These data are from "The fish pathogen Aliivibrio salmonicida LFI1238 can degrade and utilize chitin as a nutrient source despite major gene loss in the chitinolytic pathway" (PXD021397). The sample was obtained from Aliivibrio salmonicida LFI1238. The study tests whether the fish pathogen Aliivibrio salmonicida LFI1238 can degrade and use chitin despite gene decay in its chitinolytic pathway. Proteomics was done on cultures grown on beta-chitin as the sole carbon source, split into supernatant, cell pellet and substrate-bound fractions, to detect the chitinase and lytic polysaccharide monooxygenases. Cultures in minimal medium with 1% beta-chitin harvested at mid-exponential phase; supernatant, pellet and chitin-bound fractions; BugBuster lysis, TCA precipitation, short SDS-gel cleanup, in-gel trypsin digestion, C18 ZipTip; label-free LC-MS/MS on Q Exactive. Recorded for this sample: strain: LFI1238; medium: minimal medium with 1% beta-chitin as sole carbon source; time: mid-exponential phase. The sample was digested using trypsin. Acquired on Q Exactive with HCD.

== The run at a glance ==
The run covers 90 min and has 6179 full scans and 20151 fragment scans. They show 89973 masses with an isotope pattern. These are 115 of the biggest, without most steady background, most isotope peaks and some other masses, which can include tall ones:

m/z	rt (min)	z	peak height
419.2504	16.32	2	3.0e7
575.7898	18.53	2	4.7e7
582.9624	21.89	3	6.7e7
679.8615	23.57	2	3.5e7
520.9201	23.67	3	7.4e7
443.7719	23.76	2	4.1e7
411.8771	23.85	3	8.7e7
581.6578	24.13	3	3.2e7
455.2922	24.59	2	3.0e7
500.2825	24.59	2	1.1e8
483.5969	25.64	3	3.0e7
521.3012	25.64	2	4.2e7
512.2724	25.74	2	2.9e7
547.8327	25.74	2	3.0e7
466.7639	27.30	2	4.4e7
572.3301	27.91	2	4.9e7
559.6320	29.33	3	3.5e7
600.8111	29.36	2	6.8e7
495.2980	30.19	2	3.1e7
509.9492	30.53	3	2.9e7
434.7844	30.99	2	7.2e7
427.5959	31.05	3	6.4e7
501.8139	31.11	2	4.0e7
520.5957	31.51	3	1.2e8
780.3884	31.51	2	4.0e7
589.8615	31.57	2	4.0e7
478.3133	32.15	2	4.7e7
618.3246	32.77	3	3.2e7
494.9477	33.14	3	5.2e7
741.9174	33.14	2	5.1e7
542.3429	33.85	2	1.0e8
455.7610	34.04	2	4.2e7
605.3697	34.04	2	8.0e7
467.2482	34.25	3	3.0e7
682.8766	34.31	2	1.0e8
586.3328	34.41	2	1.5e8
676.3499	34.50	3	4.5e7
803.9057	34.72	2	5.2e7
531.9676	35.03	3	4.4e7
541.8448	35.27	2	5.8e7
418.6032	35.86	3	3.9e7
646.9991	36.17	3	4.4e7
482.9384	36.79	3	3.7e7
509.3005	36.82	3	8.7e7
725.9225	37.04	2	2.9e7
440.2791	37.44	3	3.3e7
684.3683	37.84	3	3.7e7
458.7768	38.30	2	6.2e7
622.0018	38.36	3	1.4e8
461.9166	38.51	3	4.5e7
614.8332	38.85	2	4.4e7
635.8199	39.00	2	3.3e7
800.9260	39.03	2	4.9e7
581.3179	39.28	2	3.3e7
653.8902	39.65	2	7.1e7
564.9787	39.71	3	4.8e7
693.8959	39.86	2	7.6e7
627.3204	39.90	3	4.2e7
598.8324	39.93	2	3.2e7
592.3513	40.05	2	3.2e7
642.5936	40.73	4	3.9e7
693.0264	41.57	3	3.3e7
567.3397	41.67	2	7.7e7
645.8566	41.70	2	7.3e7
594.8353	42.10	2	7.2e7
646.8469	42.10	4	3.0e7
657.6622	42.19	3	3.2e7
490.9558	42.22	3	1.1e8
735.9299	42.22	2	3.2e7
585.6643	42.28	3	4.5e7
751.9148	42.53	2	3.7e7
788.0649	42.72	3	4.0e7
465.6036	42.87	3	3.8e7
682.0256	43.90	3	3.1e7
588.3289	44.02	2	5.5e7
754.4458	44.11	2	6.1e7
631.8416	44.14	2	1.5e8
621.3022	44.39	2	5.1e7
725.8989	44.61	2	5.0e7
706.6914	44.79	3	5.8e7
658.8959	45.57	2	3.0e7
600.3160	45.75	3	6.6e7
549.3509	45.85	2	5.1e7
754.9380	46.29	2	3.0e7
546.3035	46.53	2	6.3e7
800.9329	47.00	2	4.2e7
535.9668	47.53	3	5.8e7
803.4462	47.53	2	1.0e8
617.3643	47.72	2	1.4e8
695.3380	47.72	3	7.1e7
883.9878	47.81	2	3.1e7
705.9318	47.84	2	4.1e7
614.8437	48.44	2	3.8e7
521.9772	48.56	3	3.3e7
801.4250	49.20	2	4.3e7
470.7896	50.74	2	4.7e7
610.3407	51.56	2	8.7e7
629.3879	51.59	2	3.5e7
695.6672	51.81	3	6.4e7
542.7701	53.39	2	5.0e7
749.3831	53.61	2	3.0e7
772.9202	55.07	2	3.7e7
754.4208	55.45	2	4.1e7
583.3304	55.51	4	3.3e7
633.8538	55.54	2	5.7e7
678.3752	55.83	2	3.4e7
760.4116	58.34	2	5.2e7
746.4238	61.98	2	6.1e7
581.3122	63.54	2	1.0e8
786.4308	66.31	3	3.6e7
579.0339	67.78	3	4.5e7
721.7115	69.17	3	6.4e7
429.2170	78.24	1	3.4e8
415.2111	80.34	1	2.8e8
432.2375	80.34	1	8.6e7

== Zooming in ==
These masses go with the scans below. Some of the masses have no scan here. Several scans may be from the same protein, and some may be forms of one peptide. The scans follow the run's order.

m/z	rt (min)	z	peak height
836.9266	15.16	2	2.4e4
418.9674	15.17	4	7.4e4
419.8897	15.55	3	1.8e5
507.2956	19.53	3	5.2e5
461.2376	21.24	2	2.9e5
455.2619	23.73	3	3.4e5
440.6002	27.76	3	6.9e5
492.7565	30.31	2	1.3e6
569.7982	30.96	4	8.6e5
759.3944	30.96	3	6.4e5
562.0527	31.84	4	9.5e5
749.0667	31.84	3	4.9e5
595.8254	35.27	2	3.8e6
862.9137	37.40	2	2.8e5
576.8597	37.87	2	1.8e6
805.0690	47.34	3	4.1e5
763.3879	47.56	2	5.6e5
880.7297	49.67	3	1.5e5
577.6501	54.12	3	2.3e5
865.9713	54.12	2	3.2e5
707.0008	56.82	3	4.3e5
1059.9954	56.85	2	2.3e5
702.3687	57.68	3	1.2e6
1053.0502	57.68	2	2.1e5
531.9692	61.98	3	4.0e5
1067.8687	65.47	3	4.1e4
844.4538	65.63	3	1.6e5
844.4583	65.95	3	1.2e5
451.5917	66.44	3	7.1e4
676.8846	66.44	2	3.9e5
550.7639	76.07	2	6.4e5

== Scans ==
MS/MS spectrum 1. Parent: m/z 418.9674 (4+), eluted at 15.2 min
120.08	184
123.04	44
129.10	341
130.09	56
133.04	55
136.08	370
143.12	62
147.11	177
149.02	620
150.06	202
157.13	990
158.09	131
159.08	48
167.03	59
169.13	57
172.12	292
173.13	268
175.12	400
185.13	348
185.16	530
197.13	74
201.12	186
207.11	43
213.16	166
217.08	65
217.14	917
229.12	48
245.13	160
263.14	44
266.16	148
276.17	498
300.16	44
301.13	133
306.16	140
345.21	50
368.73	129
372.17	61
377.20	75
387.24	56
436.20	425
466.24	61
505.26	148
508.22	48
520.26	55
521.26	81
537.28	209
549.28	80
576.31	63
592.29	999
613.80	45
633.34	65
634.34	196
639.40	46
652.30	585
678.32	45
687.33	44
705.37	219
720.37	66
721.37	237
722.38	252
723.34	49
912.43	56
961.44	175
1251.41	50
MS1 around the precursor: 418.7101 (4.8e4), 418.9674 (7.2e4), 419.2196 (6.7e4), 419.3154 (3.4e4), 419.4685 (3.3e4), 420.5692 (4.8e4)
Fragment ions: imm(C(cam)) (133.04); imm(Y) (136.08); y1-NH3 (158.09); y1 (175.12); a2 (185.16); b2 (213.16); y2 (276.17); int. GEL (300.16); int. AYH (372.17); y3 (436.20); y4 (549.28); y10 2+ (613.80); y5 (678.32); y8 (961.44)
Peptide call: VLAYHKPEGELC[+57.0215]TR
Assignment confidence: high

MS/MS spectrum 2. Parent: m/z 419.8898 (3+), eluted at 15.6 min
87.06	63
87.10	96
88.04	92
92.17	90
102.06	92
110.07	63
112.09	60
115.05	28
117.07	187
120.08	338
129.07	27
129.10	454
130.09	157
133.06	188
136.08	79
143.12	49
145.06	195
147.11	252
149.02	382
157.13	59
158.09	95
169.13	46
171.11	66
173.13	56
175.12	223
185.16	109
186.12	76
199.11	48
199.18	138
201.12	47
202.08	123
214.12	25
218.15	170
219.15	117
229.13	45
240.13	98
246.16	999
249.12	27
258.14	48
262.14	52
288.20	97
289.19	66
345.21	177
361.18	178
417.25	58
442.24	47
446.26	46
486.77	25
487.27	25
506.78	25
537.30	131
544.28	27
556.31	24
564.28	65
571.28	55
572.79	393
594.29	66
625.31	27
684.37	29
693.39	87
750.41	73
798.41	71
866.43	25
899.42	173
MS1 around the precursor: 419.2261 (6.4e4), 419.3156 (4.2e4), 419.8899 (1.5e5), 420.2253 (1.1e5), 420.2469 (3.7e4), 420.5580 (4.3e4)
Fragment ions: imm(N) (87.06); imm(D) (88.04); imm(E) (102.06); imm(R-NH3) (112.09); a2 (143.12); y1-NH3 (158.09); b2 (171.11); y1 (175.12); y2-NH3 (229.13); y2 (246.16); a3 (258.14); y3 (361.18); b4 (442.24); y8 2+ (486.77); y8 2+ 13C (487.27); y9 2+ (544.28); y10-NH3 2+ (564.28); y10 2+ (572.79); b6 (684.37); b7 (798.41)
Peptide call: LGDRLENVDAR
Assignment confidence: high

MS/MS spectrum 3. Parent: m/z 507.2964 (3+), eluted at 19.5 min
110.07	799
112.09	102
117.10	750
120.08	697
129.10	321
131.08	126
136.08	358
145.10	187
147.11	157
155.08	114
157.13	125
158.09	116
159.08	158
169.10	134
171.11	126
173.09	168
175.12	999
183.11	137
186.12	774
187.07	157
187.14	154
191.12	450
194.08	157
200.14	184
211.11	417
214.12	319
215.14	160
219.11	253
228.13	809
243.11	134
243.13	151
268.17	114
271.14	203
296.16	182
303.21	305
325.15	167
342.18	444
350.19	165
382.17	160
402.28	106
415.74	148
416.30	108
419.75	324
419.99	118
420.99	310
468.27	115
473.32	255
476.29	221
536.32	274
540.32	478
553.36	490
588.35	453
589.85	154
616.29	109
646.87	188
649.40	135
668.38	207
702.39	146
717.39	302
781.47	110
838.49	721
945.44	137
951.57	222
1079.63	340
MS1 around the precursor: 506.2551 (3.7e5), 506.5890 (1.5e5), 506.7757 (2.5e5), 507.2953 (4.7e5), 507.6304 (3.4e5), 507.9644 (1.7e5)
Fragment ions: imm(H) (110.07); imm(R-NH3) (112.09); y1-NH3 (158.09); int. IG (171.11); y1 (175.12); int. NV-CO (186.12); a2 (200.14); b2-NH3 (211.11); int. NV (214.12); b2 (228.13); int. QN (243.11); int. NVG (271.14); y2 (303.21); b3-NH3 (325.15); b3 (342.18); y3 (416.30); y7 2+ (419.75); y8 2+ (476.29); y10 2+ (540.32); y4 (553.36); y11 2+ (589.85); y12 2+ (646.87); y5 (668.38); y13-NH3 2+ (702.39); y6 (781.47); y7 (838.49); y8 (951.57); y10 (1079.63)
Peptide call: VQNVGAIGLDHLKR
Assignment confidence: high

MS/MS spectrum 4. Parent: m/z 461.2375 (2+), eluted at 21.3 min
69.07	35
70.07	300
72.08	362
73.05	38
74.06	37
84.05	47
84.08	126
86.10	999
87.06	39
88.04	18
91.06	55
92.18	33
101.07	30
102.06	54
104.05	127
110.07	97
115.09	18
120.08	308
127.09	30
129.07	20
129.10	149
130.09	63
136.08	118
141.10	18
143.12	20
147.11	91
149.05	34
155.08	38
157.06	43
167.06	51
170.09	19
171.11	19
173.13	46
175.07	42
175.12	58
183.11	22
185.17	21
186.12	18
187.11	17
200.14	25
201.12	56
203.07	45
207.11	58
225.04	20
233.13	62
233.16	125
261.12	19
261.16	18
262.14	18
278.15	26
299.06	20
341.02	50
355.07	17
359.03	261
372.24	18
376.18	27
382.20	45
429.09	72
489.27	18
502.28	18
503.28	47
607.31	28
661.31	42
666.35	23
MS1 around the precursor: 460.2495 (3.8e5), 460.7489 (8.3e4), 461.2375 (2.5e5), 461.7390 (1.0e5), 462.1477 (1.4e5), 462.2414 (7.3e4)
Fragment ions: imm(K-NH3) (84.08); imm(L/I) (86.10); imm(N) (87.06); imm(D) (88.04); imm(F) (120.08); y1-H2O (129.10); y1-NH3 (130.09); y1 (147.11); a2 (233.16); b2 (261.16); y2 (262.14); y3 (376.18); y4 (489.27); y6 (661.31)
Peptide call: IFGDINDK
Assignment confidence: fairly high

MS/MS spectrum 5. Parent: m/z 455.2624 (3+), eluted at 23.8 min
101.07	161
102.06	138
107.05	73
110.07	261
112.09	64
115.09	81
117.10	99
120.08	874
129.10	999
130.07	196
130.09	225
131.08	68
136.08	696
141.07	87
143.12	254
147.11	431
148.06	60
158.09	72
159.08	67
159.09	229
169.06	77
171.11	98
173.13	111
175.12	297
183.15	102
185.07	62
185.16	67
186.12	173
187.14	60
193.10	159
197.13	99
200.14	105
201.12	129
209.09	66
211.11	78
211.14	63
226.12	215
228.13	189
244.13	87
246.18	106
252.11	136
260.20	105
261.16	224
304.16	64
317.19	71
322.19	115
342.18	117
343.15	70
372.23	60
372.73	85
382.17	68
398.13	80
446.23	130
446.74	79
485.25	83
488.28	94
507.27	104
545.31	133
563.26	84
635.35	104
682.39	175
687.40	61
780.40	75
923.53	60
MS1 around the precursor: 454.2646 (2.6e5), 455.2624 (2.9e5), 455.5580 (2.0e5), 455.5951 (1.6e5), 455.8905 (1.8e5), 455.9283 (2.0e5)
Relative to scan 3, the neutral mass is about 156.10 Da lighter. Shared peaks include that scan's b2 and b3. Moved by the same mass: scan 3's y2 to 147.11 (y1 here), y3 to 260.20 (y2 here), y10 to 923.53 (y9 here).
Fragment ions: imm(Q) (101.07); imm(H) (110.07); y1-H2O (129.10); y1-NH3 (130.09); y1 (147.11); a2 (200.14); b2-NH3 (211.11); b2 (228.13); y2 (260.20); b3 (342.18); b7 (682.39); y9 (923.53)
Peptide call: VQNVGAIGLDHLK
Assignment confidence: high

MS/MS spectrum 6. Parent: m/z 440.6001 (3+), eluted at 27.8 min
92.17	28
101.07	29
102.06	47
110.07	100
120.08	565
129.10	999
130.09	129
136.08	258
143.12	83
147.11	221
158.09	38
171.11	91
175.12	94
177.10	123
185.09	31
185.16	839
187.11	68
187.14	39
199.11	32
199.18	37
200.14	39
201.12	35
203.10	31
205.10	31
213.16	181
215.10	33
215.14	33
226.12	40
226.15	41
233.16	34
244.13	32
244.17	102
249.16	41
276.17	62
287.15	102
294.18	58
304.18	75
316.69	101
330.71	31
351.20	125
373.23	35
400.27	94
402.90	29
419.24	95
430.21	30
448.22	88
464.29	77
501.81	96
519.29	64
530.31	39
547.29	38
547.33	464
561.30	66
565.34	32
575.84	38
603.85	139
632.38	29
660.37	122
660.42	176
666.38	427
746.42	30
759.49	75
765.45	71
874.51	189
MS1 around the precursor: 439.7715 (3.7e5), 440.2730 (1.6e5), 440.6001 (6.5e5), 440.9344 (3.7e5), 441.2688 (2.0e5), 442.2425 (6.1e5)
Fragment ions: imm(F) (120.08); y1-H2O (129.10); y1-NH3 (130.09); a2 (143.12); y1 (147.11); b2 (171.11); y2-H2O (226.15); y2 (244.17); y5 2+ (330.71); y3 (400.27); y10 3+ (402.90); int. GFKD (448.22); y8 2+ (501.81); y4-NH3 (530.31); y4 (547.33); b5 (561.30); y10 2+ (603.85); a6 (632.38); b6 (660.37); y5 (660.42); y6 (759.49); y7 (874.51)
Peptide call: LGFKDVLFRPK
Assignment confidence: high

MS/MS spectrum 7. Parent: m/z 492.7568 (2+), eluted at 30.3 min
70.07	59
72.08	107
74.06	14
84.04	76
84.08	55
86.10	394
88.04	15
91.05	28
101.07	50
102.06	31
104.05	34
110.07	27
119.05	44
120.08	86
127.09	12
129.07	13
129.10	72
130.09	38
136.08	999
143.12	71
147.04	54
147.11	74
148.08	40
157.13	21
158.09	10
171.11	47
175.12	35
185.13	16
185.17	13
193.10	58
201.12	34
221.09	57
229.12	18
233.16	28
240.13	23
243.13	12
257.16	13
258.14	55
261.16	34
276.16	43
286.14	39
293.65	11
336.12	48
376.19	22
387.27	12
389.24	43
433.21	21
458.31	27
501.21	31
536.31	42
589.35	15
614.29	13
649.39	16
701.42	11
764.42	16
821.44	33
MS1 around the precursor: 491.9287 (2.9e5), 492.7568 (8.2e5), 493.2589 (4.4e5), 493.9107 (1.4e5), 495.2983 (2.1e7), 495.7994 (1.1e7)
Fragment ions: imm(E-H2O) (84.04); imm(K-NH3) (84.08); imm(L/I) (86.10); imm(D) (88.04); imm(E) (102.06); imm(F) (120.08); y1-H2O (129.10); y1-NH3 (130.09); imm(Y) (136.08); y1 (147.11); a2 (193.10); int. DI-CO (201.12); b2 (221.09); int. DI (229.12); int. IF-CO (233.16); int. LE (243.13); y2-H2O (258.14); int. IF (261.16); y2 (276.16); int. GDI (286.14); b3 (336.12); int. DIF (376.19); y3 (389.24); int. GDIF (433.21); y4 (536.31); y5 (649.39); y6 (764.42); y7 (821.44)
Peptide call: YGDIFLEK
Assignment confidence: high
Likely interfering peptide: NRDDLQAAMAIVR, 3+, precursor 491.59. Ions: y1 (175.12); y3 (387.27); y4 (458.31); b4 (501.21); y5 (589.35); b5 (614.29)

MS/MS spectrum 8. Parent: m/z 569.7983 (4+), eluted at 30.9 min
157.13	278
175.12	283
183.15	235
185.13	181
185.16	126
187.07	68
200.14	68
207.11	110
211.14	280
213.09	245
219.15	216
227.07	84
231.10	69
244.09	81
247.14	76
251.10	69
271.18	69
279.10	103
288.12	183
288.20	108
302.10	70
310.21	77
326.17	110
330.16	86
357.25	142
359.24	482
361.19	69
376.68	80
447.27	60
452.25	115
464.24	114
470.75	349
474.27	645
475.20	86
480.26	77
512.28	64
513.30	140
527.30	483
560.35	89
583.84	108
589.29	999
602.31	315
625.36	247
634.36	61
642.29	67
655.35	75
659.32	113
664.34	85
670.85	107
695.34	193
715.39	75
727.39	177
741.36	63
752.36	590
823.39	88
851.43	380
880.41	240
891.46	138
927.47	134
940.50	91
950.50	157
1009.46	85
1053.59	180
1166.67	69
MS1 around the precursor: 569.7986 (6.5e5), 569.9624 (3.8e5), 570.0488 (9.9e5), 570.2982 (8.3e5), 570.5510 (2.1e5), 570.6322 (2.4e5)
Fragment ions: y1 (175.12); a2 (183.15); int. GE (187.07); b2 (211.14); int. TE-H2O (213.09); int. TE (231.10); int. GGE (244.09); int. YD-CO (251.10); y2-NH3 (271.18); int. YD (279.10); int. TEG (288.12); y2 (288.20); int. DDA (302.10); int. PIV (310.21); y3 (359.24); y6 2+ (376.68); int. PIVH (447.27); y4 (474.27); b10 2+ (527.30); b5 (560.35); b11 2+ (583.84); y5 (589.29); b12-H2O 2+ (625.36); b12 2+ (634.36); b14 2+ (727.39); y6 (752.36); y7 (823.39); y8 (880.41); y9 (1009.46); b10 (1053.59); b11 (1166.67)
Peptide call: IPIVHLHGGEITEGAYDDAIR
Assignment confidence: high
Likely interfering peptide: ALVNNM[+15.9949]VVGVNEGFTK, 3+, precursor 569.96. Ions: b2 (185.13); y4 (452.25); b5 (512.28); b6 (659.32); y6 (695.34); y8 (851.43); y9 (950.50)

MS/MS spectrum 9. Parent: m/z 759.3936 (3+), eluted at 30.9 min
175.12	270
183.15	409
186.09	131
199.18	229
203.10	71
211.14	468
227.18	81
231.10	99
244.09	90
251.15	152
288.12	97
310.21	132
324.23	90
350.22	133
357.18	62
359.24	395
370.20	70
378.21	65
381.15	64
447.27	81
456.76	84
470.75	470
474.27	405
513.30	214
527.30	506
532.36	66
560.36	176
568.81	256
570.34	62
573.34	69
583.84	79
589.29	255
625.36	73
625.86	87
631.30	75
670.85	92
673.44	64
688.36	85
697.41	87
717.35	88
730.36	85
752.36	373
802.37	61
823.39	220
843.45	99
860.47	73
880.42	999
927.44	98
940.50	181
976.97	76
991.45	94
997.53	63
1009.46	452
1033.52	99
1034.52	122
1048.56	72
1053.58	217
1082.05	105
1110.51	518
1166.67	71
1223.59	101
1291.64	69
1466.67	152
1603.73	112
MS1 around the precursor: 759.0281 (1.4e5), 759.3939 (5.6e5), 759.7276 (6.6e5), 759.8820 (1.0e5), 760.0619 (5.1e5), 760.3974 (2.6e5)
Same neutral mass as scan 8, at another charge and at about the same time. The peaks in common include scan 8's y1, y3, y4, y5, y6, y7, y8 and y9.
Fragment ions: y1 (175.12); a2 (183.15); int. TE-CO (203.10); b2 (211.14); int. TE (231.10); int. GGE (244.09); int. HL (251.15); int. TEG (288.12); int. PIV (310.21); b3 (324.23); int. IVH (350.22); int. GGEI (357.18); y3 (359.24); int. HGGE (381.15); int. PIVH (447.27); y4 (474.27); b10 2+ (527.30); a5 (532.36); b5 (560.36); b11 2+ (583.84); y5 (589.29); b12-H2O 2+ (625.36); b12-H2O 2+ 13C (625.86); b6 (673.44); int. PIVHLH (697.41); y6 (752.36); y15 2+ (802.37); y7 (823.39); y8 (880.42); y17 2+ (927.44); y18 2+ (976.97); y9-H2O (991.45); y9 (1009.46); y19 2+ (1033.52); b10 (1053.58); y20 2+ (1082.05); y10 (1110.51); b11 (1166.67); y11 (1223.59); y14 (1466.67); y15 (1603.73)
Peptide call: IPIVHLHGGEITEGAYDDAIR
Assignment confidence: high

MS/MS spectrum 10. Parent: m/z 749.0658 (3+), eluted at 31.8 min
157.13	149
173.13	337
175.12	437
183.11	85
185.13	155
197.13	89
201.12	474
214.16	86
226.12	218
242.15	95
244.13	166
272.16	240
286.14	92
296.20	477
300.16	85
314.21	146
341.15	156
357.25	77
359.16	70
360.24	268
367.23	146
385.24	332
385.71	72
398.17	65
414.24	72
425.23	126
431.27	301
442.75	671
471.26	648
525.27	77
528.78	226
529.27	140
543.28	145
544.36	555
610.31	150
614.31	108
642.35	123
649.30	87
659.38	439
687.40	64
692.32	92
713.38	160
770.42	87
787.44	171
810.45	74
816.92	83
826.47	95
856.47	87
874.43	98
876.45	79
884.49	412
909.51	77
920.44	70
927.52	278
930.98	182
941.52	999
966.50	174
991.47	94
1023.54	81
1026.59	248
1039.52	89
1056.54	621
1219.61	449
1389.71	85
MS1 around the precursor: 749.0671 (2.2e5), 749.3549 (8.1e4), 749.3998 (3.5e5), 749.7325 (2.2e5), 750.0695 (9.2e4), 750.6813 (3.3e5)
Fragment ions: int. IA-CO (157.13); a2 (173.13); y1 (175.12); b2-H2O (183.11); int. IA (185.13); b2 (201.12); int. PQ (226.12); int. LAG (242.15); int. DK (244.13); int. SIA (272.16); int. DAV (286.14); b3-H2O (296.20); int. AID (300.16); b3 (314.21); int. PQD (341.15); a4 (357.25); int. DKD (359.16); y3 (360.24); b4-H2O (367.23); b4 (385.24); y7-NH3 2+ (385.71); int. GPQD (398.17); int. KDAV (414.24); y4 (431.27); y8 2+ (442.75); y9 2+ (471.26); int. PQDLA (525.27); y5 (544.36); y6 (659.38); y7-NH3 (770.42); y7 (787.44); b8 (856.47); y8 (884.49); b9-H2O (909.51); b9 (927.52); y9 (941.52); b10 (1026.59)
Peptide call: LSIAIDKDAVYNGPQDLAGKR with an M+1 precursor
Assignment confidence: fairly high

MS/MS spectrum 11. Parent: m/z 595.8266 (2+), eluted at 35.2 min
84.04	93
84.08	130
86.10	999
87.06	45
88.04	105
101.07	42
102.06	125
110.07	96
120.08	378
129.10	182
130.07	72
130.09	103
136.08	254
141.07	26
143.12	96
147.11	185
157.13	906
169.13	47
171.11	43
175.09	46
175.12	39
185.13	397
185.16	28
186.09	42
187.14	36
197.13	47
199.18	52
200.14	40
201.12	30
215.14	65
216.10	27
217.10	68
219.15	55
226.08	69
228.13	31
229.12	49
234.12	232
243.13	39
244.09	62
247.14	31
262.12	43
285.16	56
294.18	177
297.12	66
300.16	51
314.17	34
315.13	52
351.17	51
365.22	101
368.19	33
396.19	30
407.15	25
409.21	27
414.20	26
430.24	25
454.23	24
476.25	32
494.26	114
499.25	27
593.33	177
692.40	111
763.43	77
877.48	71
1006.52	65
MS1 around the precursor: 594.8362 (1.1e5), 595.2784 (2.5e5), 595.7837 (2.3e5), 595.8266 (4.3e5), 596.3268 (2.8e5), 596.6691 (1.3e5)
Fragment ions: imm(E-H2O) (84.04); imm(K-NH3) (84.08); imm(L/I) (86.10); imm(N) (87.06); imm(E) (102.06); imm(F) (120.08); y1-H2O (129.10); y1-NH3 (130.09); int. AV-CO (143.12); y1 (147.11); a2 (157.13); int. AV (171.11); b2 (185.13); int. NA (186.09); int. VE-CO (201.12); int. LE-CO (215.14); int. EN-CO (216.10); int. EN-H2O (226.08); int. VE (229.12); int. LE (243.13); int. EN (244.09); int. NAV (285.16); y2 (294.18); int. ENA-H2O (297.12); int. VEA (300.16); b3 (314.17); int. ENA (315.13); y3 (365.22); int. ENAV (414.20); y8-H2O 2+ (430.24); y4-H2O (476.25); y4 (494.26); b5 (499.25); y5 (593.33); y6 (692.40); y7 (763.43); y8 (877.48); y9 (1006.52)
Peptide call: ALENAVVEAFK
Assignment confidence: high

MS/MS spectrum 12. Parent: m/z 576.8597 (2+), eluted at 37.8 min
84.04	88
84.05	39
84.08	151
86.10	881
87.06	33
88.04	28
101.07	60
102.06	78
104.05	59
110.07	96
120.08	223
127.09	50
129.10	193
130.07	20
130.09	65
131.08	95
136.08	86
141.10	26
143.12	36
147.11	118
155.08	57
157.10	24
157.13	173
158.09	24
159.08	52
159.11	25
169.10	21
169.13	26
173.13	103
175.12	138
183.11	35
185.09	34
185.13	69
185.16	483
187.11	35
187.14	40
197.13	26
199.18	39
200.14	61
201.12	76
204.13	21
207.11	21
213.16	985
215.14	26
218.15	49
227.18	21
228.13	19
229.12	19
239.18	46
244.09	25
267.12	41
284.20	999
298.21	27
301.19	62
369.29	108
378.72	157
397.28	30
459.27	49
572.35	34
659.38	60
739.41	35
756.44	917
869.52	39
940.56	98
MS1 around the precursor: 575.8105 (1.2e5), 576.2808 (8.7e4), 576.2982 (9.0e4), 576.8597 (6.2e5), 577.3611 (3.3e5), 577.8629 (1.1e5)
Fragment ions: imm(Q-NH3) (84.04); imm(L/I) (86.10); imm(Q) (101.07); int. PS-CO (157.10); int. LA-CO (157.13); y1-NH3 (158.09); int. SL-CO (173.13); y1 (175.12); int. SL-H2O (183.11); int. PS (185.09); int. LA (185.13); a2 (185.16); int. QV-CO (200.14); int. SL (201.12); b2 (213.16); int. QV (228.13); b3 (284.20); int. LAI (298.21); a4 (369.29); y7 2+ (378.72); b4 (397.28); y4 (459.27); y5 (572.35); y6 (659.38); y7-NH3 (739.41); y7 (756.44); y8 (869.52); y9 (940.56)
Peptide call: VLAIPSLGQVR
Assignment confidence: high

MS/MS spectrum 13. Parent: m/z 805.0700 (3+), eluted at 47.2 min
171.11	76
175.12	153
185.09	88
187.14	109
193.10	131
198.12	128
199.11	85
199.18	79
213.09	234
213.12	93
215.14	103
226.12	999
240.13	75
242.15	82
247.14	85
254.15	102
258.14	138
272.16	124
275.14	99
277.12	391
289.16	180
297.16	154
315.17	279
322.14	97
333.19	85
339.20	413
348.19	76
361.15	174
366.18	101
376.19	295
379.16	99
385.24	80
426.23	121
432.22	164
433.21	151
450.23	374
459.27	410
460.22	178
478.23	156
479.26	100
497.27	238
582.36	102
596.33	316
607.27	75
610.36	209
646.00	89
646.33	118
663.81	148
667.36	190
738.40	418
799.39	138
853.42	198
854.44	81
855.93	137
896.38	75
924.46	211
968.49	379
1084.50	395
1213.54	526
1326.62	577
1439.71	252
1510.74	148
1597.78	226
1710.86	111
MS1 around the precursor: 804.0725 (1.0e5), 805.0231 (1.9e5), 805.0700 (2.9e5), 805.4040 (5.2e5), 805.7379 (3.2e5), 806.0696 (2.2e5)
Fragment ions: int. GL (171.11); y1 (175.12); int. PQ-CO (198.12); int. PQ (226.12); b3-H2O (240.13); int. QL (242.15); int. LSA-H2O (254.15); b3 (258.14); int. LSA (272.16); y3 (289.16); b4-H2O (297.16); b4 (315.17); int. PQL (339.20); int. LSAI (385.24); int. PQLS (426.23); a5 (450.23); y5 (459.27); b5-H2O (460.22); b5 (478.23); int. PQLSA (497.27); y6 (596.33); y12 2+ (607.27); int. PQLSAI (610.36); y13 2+ (663.81); y7 (667.36); y8 (738.40); y16 2+ (799.39); y9 (853.42); y17 2+ (855.93); y10 (924.46); y19 2+ (968.49); y11 (1084.50); y12 (1213.54); y13 (1326.62); y14 (1439.71); y15 (1510.74); y16 (1597.78); y17 (1710.86)
Peptide call: TGVGYPQLSAIIEC[+57.0215]ADAAHGLGGR
Assignment confidence: high

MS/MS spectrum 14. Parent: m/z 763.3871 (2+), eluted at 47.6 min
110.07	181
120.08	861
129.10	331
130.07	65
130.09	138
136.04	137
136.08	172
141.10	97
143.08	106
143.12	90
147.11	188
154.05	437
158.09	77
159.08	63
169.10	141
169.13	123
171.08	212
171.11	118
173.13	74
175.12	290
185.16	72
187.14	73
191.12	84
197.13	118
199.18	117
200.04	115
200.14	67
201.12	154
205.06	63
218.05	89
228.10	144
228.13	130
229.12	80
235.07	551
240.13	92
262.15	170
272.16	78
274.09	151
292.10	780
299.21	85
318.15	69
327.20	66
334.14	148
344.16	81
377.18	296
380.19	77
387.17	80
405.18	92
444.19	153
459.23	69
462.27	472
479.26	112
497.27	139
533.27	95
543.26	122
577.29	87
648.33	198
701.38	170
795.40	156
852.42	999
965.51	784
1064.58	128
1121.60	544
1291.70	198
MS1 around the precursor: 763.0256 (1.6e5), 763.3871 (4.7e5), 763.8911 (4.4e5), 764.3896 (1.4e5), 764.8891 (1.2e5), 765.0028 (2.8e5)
Fragment ions: imm(F) (120.08); int. GL-CO (143.12); y1-NH3 (158.09); b2-CH4SO (171.08); int. GL (171.11); int. SL-CO (173.13); y1 (175.12); int. SL (201.12); int. M[+15.9949]G (205.06); b3-CH4SO (228.10); int. GLG (228.13); b2 (235.07); y2 (262.15); b3-H2O (274.09); b3 (292.10); int. M[+15.9949]GL (318.15); int. GLGV (327.20); int. FAD (334.14); a4 (377.18); b4-H2O (387.17); b4 (405.18); b5-H2O (444.19); y4 (462.27); b6-CH4SO (497.27); b6-H2O (543.26); y5 (577.29); y6 (648.33); y7 (795.40); y8 (852.42); y9 (965.51); y10 (1064.58); y11 (1121.60); y13 (1291.70)
Peptide call: SM[+15.9949]GLGVLGFADSLSR
Assignment confidence: high

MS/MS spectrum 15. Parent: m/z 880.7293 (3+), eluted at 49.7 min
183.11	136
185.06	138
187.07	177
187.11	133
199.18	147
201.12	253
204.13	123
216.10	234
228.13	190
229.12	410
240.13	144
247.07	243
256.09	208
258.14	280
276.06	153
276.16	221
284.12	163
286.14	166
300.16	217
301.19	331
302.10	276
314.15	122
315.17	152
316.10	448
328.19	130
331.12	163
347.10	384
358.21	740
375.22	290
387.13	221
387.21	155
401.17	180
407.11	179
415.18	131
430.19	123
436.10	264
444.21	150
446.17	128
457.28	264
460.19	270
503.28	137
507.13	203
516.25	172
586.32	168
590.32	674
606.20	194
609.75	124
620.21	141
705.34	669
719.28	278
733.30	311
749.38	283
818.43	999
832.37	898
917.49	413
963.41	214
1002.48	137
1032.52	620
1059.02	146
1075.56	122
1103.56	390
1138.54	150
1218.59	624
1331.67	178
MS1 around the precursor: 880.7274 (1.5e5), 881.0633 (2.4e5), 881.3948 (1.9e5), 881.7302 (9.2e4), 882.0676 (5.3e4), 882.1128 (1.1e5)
Fragment ions: int. DA (187.07); a2 (199.18); int. LD-CO (201.12); int. SQ (216.10); int. QV (228.13); int. LD (229.12); int. MD (247.07); y2-H2O (258.14); int. C[+57.0215]D (276.06); y2 (276.16); int. DAV (286.14); int. ALD (300.16); int. DAD (302.10); int. SQV (315.17); int. DVI (328.19); int. DSQ (331.12); int. C[+57.0215]DA (347.10); y3 (375.22); b3 (387.21); int. DADV (401.17); int. MDC[+57.0215] (407.11); int. LDAD (415.18); int. DSQV (430.19); int. C[+57.0215]C[+57.0215]D (436.10); int. IDSQ (444.21); int. C[+57.0215]DAV (446.17); int. DC[+57.0215]AL (460.19); y4 (503.28); int. C[+57.0215]C[+57.0215]DA (507.13); y5 (590.32); y6 (705.34); b6 (733.30); y7 (818.43); b7 (832.37); y8 (917.49); b8 (963.41); y9 (1032.52); y10 (1103.56); y11 (1218.59); y12 (1331.67)
Peptide call: ILC[+57.0215]C[+57.0215]DAVMDC[+57.0215]ALDADVIDSQVEK
Assignment confidence: high

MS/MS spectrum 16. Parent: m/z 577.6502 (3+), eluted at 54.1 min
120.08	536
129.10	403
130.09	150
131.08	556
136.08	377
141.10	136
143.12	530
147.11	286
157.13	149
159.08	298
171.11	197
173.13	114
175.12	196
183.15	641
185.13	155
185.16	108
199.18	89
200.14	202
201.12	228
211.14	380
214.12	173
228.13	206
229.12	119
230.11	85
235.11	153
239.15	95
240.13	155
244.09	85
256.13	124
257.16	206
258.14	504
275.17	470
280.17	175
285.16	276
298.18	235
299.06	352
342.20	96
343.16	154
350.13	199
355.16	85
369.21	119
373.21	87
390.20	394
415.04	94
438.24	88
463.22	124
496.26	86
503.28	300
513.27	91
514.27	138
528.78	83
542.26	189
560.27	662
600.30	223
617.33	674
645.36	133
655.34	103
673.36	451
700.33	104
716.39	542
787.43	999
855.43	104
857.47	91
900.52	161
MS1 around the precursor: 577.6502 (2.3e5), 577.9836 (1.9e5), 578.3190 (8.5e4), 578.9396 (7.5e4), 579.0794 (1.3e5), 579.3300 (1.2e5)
Fragment ions: imm(F) (120.08); y1-H2O (129.10); y1-NH3 (130.09); a2 (131.08); int. AV-CO (143.12); y1 (147.11); int. IA-CO (157.13); b2 (159.08); int. AV (171.11); int. IS-CO (173.13); int. PI-CO (183.15); int. IA (185.13); int. IS (201.12); int. PI (211.14); int. VN (214.12); a3 (228.13); int. DL (229.12); int. SF (235.11); int. DQ (244.09); b3 (256.13); y2-H2O (257.16); y2-NH3 (258.14); y2 (275.17); int. PIS-H2O (280.17); int. AVN (285.16); int. PIS (298.18); int. DLI (342.20); int. NLD (343.16); int. SFD (350.13); b4 (369.21); y3 (390.20); b5-H2O (438.24); int. ISFD (463.22); y4 (503.28); int. PISFD (560.27); y5-NH3 (600.30); y5 (617.33); y12-NH3 2+ (673.36); b7-H2O (700.33); y6 (716.39); y7 (787.43); y8 (900.52)
Peptide call: SAPISFDLIAVNLDQK
Assignment confidence: high

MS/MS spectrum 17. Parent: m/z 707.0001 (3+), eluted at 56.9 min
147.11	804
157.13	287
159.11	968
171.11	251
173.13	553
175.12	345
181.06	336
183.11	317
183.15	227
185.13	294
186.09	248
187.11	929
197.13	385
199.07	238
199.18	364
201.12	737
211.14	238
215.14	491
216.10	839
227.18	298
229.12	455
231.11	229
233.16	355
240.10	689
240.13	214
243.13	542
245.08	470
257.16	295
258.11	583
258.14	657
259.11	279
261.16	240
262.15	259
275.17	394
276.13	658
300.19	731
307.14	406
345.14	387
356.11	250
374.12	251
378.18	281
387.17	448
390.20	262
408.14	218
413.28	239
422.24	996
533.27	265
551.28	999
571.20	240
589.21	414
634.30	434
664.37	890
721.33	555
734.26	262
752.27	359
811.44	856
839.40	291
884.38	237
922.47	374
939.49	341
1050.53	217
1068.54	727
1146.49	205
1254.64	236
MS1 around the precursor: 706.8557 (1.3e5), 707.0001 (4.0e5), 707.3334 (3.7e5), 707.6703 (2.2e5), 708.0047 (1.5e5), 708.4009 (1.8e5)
Fragment ions: y1 (147.11); b2-NH3 (199.07); b2 (216.10); y2-H2O (257.16); y2-NH3 (258.14); y2 (275.17); int. LSV (300.19); b3 (345.14); int. EDE-H2O (356.11); int. EDE (374.12); int. FLE (390.20); int. DEY (408.14); y3 (422.24); y4-H2O (533.27); y4 (551.28); b5-H2O (571.20); b5 (589.21); y5 (664.37); b6-H2O (734.26); b6 (752.27); y6 (811.44); y7-NH3 (922.47); y7 (939.49); y8-H2O (1050.53); y8 (1068.54); y10 (1254.64)
Peptide call: SQEDEYLSVEQFLEFQK
Assignment confidence: high

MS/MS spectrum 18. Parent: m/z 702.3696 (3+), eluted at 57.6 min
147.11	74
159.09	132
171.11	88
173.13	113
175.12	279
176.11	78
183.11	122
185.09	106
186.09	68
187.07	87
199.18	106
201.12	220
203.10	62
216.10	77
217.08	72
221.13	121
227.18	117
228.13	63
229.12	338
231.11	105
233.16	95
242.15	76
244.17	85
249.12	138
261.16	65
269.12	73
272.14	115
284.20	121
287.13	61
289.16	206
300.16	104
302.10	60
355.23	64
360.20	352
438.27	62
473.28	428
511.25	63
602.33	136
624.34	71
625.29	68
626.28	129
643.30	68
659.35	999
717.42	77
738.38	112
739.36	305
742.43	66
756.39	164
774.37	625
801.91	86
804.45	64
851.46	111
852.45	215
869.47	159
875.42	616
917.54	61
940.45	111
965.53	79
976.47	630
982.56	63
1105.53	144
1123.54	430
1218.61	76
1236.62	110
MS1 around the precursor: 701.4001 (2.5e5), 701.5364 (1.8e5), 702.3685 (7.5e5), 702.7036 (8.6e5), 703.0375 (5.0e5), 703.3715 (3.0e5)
Fragment ions: int. GL (171.11); y1 (175.12); int. TT-H2O (185.09); int. AN (186.09); int. DA (187.07); int. LL-CO (199.18); a2 (201.12); int. TT (203.10); int. NT (216.10); int. TD (217.08); int. FT-CO (221.13); int. LL (227.18); b2 (229.12); int. FT-H2O (231.11); int. LF-CO (233.16); int. AGL (242.15); int. FT (249.12); int. LF (261.16); int. ANT-H2O (269.12); y2-NH3 (272.14); int. GLL (284.20); int. ANT (287.13); y2 (289.16); b3 (300.16); int. DGE (302.10); int. AGLL (355.23); y3 (360.20); y4 (473.28); y5 (602.33); b7-H2O (625.29); b7-NH3 (626.28); b7 (643.30); y6 (659.35); b8-H2O (738.38); b8-NH3 (739.36); b8 (756.39); y7 (774.37); b9-H2O (851.46); b9-NH3 (852.45); b9 (869.47); y8 (875.42); b10-NH3 (965.53); y9 (976.47); b10 (982.56); y10-H2O (1105.53); y10 (1123.54); y11-H2O (1218.61); y11 (1236.62)
Peptide call: LDANTAGLLLFTTDGELANR
Assignment confidence: high

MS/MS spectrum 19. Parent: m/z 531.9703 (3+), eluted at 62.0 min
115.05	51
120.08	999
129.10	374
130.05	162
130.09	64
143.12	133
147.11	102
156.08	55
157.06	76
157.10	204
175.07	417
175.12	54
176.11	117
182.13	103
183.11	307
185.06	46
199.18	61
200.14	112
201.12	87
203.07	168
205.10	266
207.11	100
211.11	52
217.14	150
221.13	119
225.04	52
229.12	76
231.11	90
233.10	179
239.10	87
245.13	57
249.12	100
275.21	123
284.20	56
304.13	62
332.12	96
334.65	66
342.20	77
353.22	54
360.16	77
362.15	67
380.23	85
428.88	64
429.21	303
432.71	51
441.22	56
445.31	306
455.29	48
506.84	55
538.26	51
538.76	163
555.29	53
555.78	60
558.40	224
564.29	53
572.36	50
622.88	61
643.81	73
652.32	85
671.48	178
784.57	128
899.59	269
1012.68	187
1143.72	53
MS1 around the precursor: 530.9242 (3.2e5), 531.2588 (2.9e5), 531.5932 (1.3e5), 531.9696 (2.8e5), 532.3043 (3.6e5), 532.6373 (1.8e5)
Fragment ions: imm(F) (120.08); y1-H2O (129.10); y1-NH3 (130.09); y1 (147.11); a2 (175.07); b2-H2O (185.06); int. LD-CO (201.12); b2 (203.07); int. TM-CO (205.10); int. ML-CO (217.14); int. FT-CO (221.13); int. LD (229.12); int. FT-H2O (231.11); int. TM (233.10); int. ML (245.13); int. FT (249.12); y2 (275.21); int. LIG (284.20); b3-H2O (332.12); int. LDI (342.20); int. MLD (360.16); y4 (445.31); int. LDIL (455.29); y9 2+ (506.84); y5 (558.40); y10 2+ (572.36); y11 2+ (622.88); y6 (671.48); y7 (784.57); y8 (899.59); y9 (1012.68); y10 (1143.72)
Peptide call: DSFTMLDILIGLKK
Assignment confidence: high

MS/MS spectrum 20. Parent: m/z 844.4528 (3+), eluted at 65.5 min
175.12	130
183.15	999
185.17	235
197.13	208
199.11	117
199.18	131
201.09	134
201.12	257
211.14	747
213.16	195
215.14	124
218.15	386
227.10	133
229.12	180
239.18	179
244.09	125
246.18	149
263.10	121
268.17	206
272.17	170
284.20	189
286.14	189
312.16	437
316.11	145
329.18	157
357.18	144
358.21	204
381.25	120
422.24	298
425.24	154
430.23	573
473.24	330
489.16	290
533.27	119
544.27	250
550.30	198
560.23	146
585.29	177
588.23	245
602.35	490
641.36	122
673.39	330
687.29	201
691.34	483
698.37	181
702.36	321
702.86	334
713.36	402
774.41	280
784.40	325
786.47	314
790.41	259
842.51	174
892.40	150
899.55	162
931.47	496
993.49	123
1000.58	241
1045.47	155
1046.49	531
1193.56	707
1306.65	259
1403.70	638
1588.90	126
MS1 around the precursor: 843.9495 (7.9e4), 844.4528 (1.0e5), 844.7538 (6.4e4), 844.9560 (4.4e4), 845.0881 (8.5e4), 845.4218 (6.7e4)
Fragment ions: a2 (185.17); b2 (213.16); y2 (246.18); y6 (602.35); b7 (641.36); y7 (673.39); y8 (786.47); y9 (899.55)
Peptide call: VISAGNVVTGDM[+15.9949]VEELILAGADIVK with an M+2 precursor
Assignment confidence: medium
Other contenders: VISAGN[+0.9840]VVTGDM[+15.9949]VEELILAGADIVK with an M+1 precursor (very low)
The extra dalton could be deamidation or an isotope peak.

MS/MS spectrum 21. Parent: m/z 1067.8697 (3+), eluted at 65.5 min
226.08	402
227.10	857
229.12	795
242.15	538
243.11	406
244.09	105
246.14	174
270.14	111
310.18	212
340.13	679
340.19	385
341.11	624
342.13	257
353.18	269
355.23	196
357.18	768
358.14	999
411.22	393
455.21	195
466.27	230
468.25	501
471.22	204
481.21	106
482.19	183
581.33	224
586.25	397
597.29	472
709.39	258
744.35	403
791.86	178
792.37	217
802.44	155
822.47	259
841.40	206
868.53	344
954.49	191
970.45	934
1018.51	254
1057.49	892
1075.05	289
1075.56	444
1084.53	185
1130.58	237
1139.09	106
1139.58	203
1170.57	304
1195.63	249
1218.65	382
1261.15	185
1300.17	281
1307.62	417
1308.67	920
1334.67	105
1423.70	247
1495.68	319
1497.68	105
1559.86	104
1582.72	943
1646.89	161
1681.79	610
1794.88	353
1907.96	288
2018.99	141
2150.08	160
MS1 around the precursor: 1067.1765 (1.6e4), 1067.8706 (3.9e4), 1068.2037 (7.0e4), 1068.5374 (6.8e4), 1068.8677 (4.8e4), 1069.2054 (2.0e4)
Fragment ions: int. PE (227.10); b2 (229.12); int. IQ (242.15); int. QN (243.11); y2 (310.18); int. PEL (340.19); int. DPE (342.13); int. LQL (355.23); b3 (357.18); int. QND (358.14); y3 (411.22); int. DPEL (455.21); int. PELQ (468.25); b4 (471.22); int. PELQL (581.33); b5 (586.25); y5 (597.29); int. PELQLQ (709.39); y6 (744.35); y14 2+ (791.86); y14 2+ 13C (792.37); y15 2+ (841.40); y17 2+ (954.49); y8 (970.45); y18 2+ (1018.51); y9 (1057.49); y19 2+ (1075.05); y19 2+ 13C (1075.56); y20-NH3 2+ (1130.58); y20 2+ (1139.09); y20 2+ 13C (1139.58); y10 (1170.57); y21 2+ (1195.63); y23-NH3 2+ (1300.17); y11 (1307.62); y23 2+ (1308.67); y13 (1495.68); y14 (1582.72); y15 (1681.79); y16 (1794.88); y17 (1907.96); y18-NH3 (2018.99)
Peptide call: DIQNDPELQLQLLVSGMHLSPEFGETYK
Assignment confidence: high

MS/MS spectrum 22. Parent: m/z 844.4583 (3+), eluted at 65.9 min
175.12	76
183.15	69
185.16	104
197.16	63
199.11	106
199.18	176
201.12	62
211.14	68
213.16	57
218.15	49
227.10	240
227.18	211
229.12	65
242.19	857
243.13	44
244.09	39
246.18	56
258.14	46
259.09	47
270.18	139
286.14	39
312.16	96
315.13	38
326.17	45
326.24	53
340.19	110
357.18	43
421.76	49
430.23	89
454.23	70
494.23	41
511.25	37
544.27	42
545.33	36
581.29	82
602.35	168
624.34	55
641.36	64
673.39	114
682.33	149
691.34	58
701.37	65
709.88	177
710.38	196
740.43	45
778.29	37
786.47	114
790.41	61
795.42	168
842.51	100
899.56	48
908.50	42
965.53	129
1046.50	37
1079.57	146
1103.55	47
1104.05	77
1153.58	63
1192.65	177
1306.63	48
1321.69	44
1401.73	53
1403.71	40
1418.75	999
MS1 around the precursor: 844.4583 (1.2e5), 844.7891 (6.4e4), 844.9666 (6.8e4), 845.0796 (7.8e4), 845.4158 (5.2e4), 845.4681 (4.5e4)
Fragment ions: a2 (185.16); b2 (213.16); y2 (246.18); y5 (545.33); y6 (602.35); b7-NH3 (624.34); b7 (641.36); y7 (673.39); b8 (740.43); y8 (786.47); y9 (899.56)
Peptide call: VISAGNVVTGDM[+15.9949]VEELILAGADIVK with an M+2 precursor
Assignment confidence: fairly high

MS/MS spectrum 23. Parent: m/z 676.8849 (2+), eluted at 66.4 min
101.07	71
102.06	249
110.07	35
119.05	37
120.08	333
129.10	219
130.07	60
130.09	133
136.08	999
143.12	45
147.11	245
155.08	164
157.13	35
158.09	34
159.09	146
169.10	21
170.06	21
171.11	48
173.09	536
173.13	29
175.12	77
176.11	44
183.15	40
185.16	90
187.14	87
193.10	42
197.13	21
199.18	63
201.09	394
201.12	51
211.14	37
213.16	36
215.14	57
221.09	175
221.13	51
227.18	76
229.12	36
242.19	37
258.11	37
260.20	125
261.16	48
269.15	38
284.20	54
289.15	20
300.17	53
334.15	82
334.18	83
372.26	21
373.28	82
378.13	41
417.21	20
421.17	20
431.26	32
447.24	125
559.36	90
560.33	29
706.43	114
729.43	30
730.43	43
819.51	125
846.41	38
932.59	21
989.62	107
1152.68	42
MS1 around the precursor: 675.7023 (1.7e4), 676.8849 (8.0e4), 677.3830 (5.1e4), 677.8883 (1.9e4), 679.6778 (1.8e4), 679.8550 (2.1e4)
Fragment ions: imm(E) (102.06); imm(F) (120.08); y1-H2O (129.10); y1-NH3 (130.09); imm(Y) (136.08); int. GL-CO (143.12); y1 (147.11); imm(W) (159.09); int. GL (171.11); a2 (173.09); int. YG-CO (193.10); int. LL-CO (199.18); b2 (201.09); int. YG (221.09); int. LL (227.18); y2-H2O (242.19); y2 (260.20); int. LF (261.16); int. GLL (284.20); int. WL (300.17); int. FW (334.15); int. YGL (334.18); y3 (373.28); b4 (421.17); int. GLLF (431.26); int. LFW (447.24); y4 (559.36); int. LLFW (560.33); y5 (706.43); y6 (819.51); y7 (932.59); y8 (989.62); y9 (1152.68)
Peptide call: AEYGLLFWLLK
Assignment confidence: high

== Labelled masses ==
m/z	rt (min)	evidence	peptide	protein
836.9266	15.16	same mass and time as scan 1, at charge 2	VLAYHKPEGELC[+57.0215]TR	rluB
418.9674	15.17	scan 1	VLAYHKPEGELC[+57.0215]TR	rluB
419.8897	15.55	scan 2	LGDRLENVDAR	rluB
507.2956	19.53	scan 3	VQNVGAIGLDHLKR	UDP-N-acetylglucosamine 2-epimerase (B6EPC7)
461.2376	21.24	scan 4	IFGDINDK	rluB
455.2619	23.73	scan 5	VQNVGAIGLDHLK	UDP-N-acetylglucosamine 2-epimerase (B6EPC7)
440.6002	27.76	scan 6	LGFKDVLFRPK	guaC
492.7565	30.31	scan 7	YGDIFLEK	rluB
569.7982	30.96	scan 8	IPIVHLHGGEITEGAYDDAIR	UDP-N-acetylglucosamine 2-epimerase (B6EPC7)
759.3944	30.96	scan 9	IPIVHLHGGEITEGAYDDAIR	UDP-N-acetylglucosamine 2-epimerase (B6EPC7)
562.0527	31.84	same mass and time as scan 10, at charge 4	LSIAIDKDAVYNGPQDLAGKR with an M+1 precursor	hisG
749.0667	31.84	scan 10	LSIAIDKDAVYNGPQDLAGKR with an M+1 precursor	hisG
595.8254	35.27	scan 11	ALENAVVEAFK	rraB
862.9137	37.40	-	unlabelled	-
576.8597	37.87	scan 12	VLAIPSLGQVR	UDP-N-acetylglucosamine 2-epimerase (B6EPC7)
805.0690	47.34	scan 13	TGVGYPQLSAIIEC[+57.0215]ADAAHGLGGR	guaC
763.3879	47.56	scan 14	SM[+15.9949]GLGVLGFADSLSR	UDP-N-acetylglucosamine 2-epimerase (B6EPC7)
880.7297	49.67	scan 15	ILC[+57.0215]C[+57.0215]DAVMDC[+57.0215]ALDADVIDSQVEK	rraB
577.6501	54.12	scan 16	SAPISFDLIAVNLDQK	ttcA
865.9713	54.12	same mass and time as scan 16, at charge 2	SAPISFDLIAVNLDQK	ttcA
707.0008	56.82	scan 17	SQEDEYLSVEQFLEFQK	rraB
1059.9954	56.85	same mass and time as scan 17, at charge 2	SQEDEYLSVEQFLEFQK	rraB
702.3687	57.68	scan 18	LDANTAGLLLFTTDGELANR	rluB
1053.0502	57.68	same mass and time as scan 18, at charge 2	LDANTAGLLLFTTDGELANR	rluB
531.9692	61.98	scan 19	DSFTMLDILIGLKK	ttcA
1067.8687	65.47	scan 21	DIQNDPELQLQLLVSGMHLSPEFGETYK	UDP-N-acetylglucosamine 2-epimerase (B6EPC7)
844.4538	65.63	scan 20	VISAGNVVTGDM[+15.9949]VEELILAGADIVK with an M+2 precursor (uncertain)	guaC
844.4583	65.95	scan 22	VISAGNVVTGDM[+15.9949]VEELILAGADIVK with an M+2 precursor	guaC
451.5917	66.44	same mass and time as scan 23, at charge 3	AEYGLLFWLLK	UDP-N-acetylglucosamine 2-epimerase (B6EPC7)
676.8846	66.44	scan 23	AEYGLLFWLLK	UDP-N-acetylglucosamine 2-epimerase (B6EPC7)
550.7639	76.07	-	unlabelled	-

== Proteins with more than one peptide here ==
- Scans 1, 2, 4, 7 and 18: 5 peptides of Pseudouridine synthase (rluB, B6EJI1). These scans cover residues 38-48, 68-81, 108-127, 143-150 and 214-221 of its 354 residues.
- Scans 3, 5, 8, 9, 12, 14, 21 and 23: 7 peptides of UDP-N-acetylglucosamine 2-epimerase (VSAL_I0170, B6EPC7). These scans cover residues 18-56, 84-98, 125-145, 176-189 and 273-283 of its 394 residues.
- Scans 6, 13, 20 and 22: 3 peptides of GMP reductase (guaC, B6ERC3). These scans cover residues 9-19, 153-177 and 192-215 of its 347 residues.
- Scans 11, 15 and 17: 3 peptides of Regulator of ribonuclease activity B (rraB, B6EMS8). These scans cover residues 2-18, 52-62 and 81-103 of its 138 residues.
- Scans 16 and 19: 2 peptides of tRNA-cytidine(32) 2-sulfurtransferase (ttcA, B6ELU0). These scans cover residues 48-77 of its 307 residues.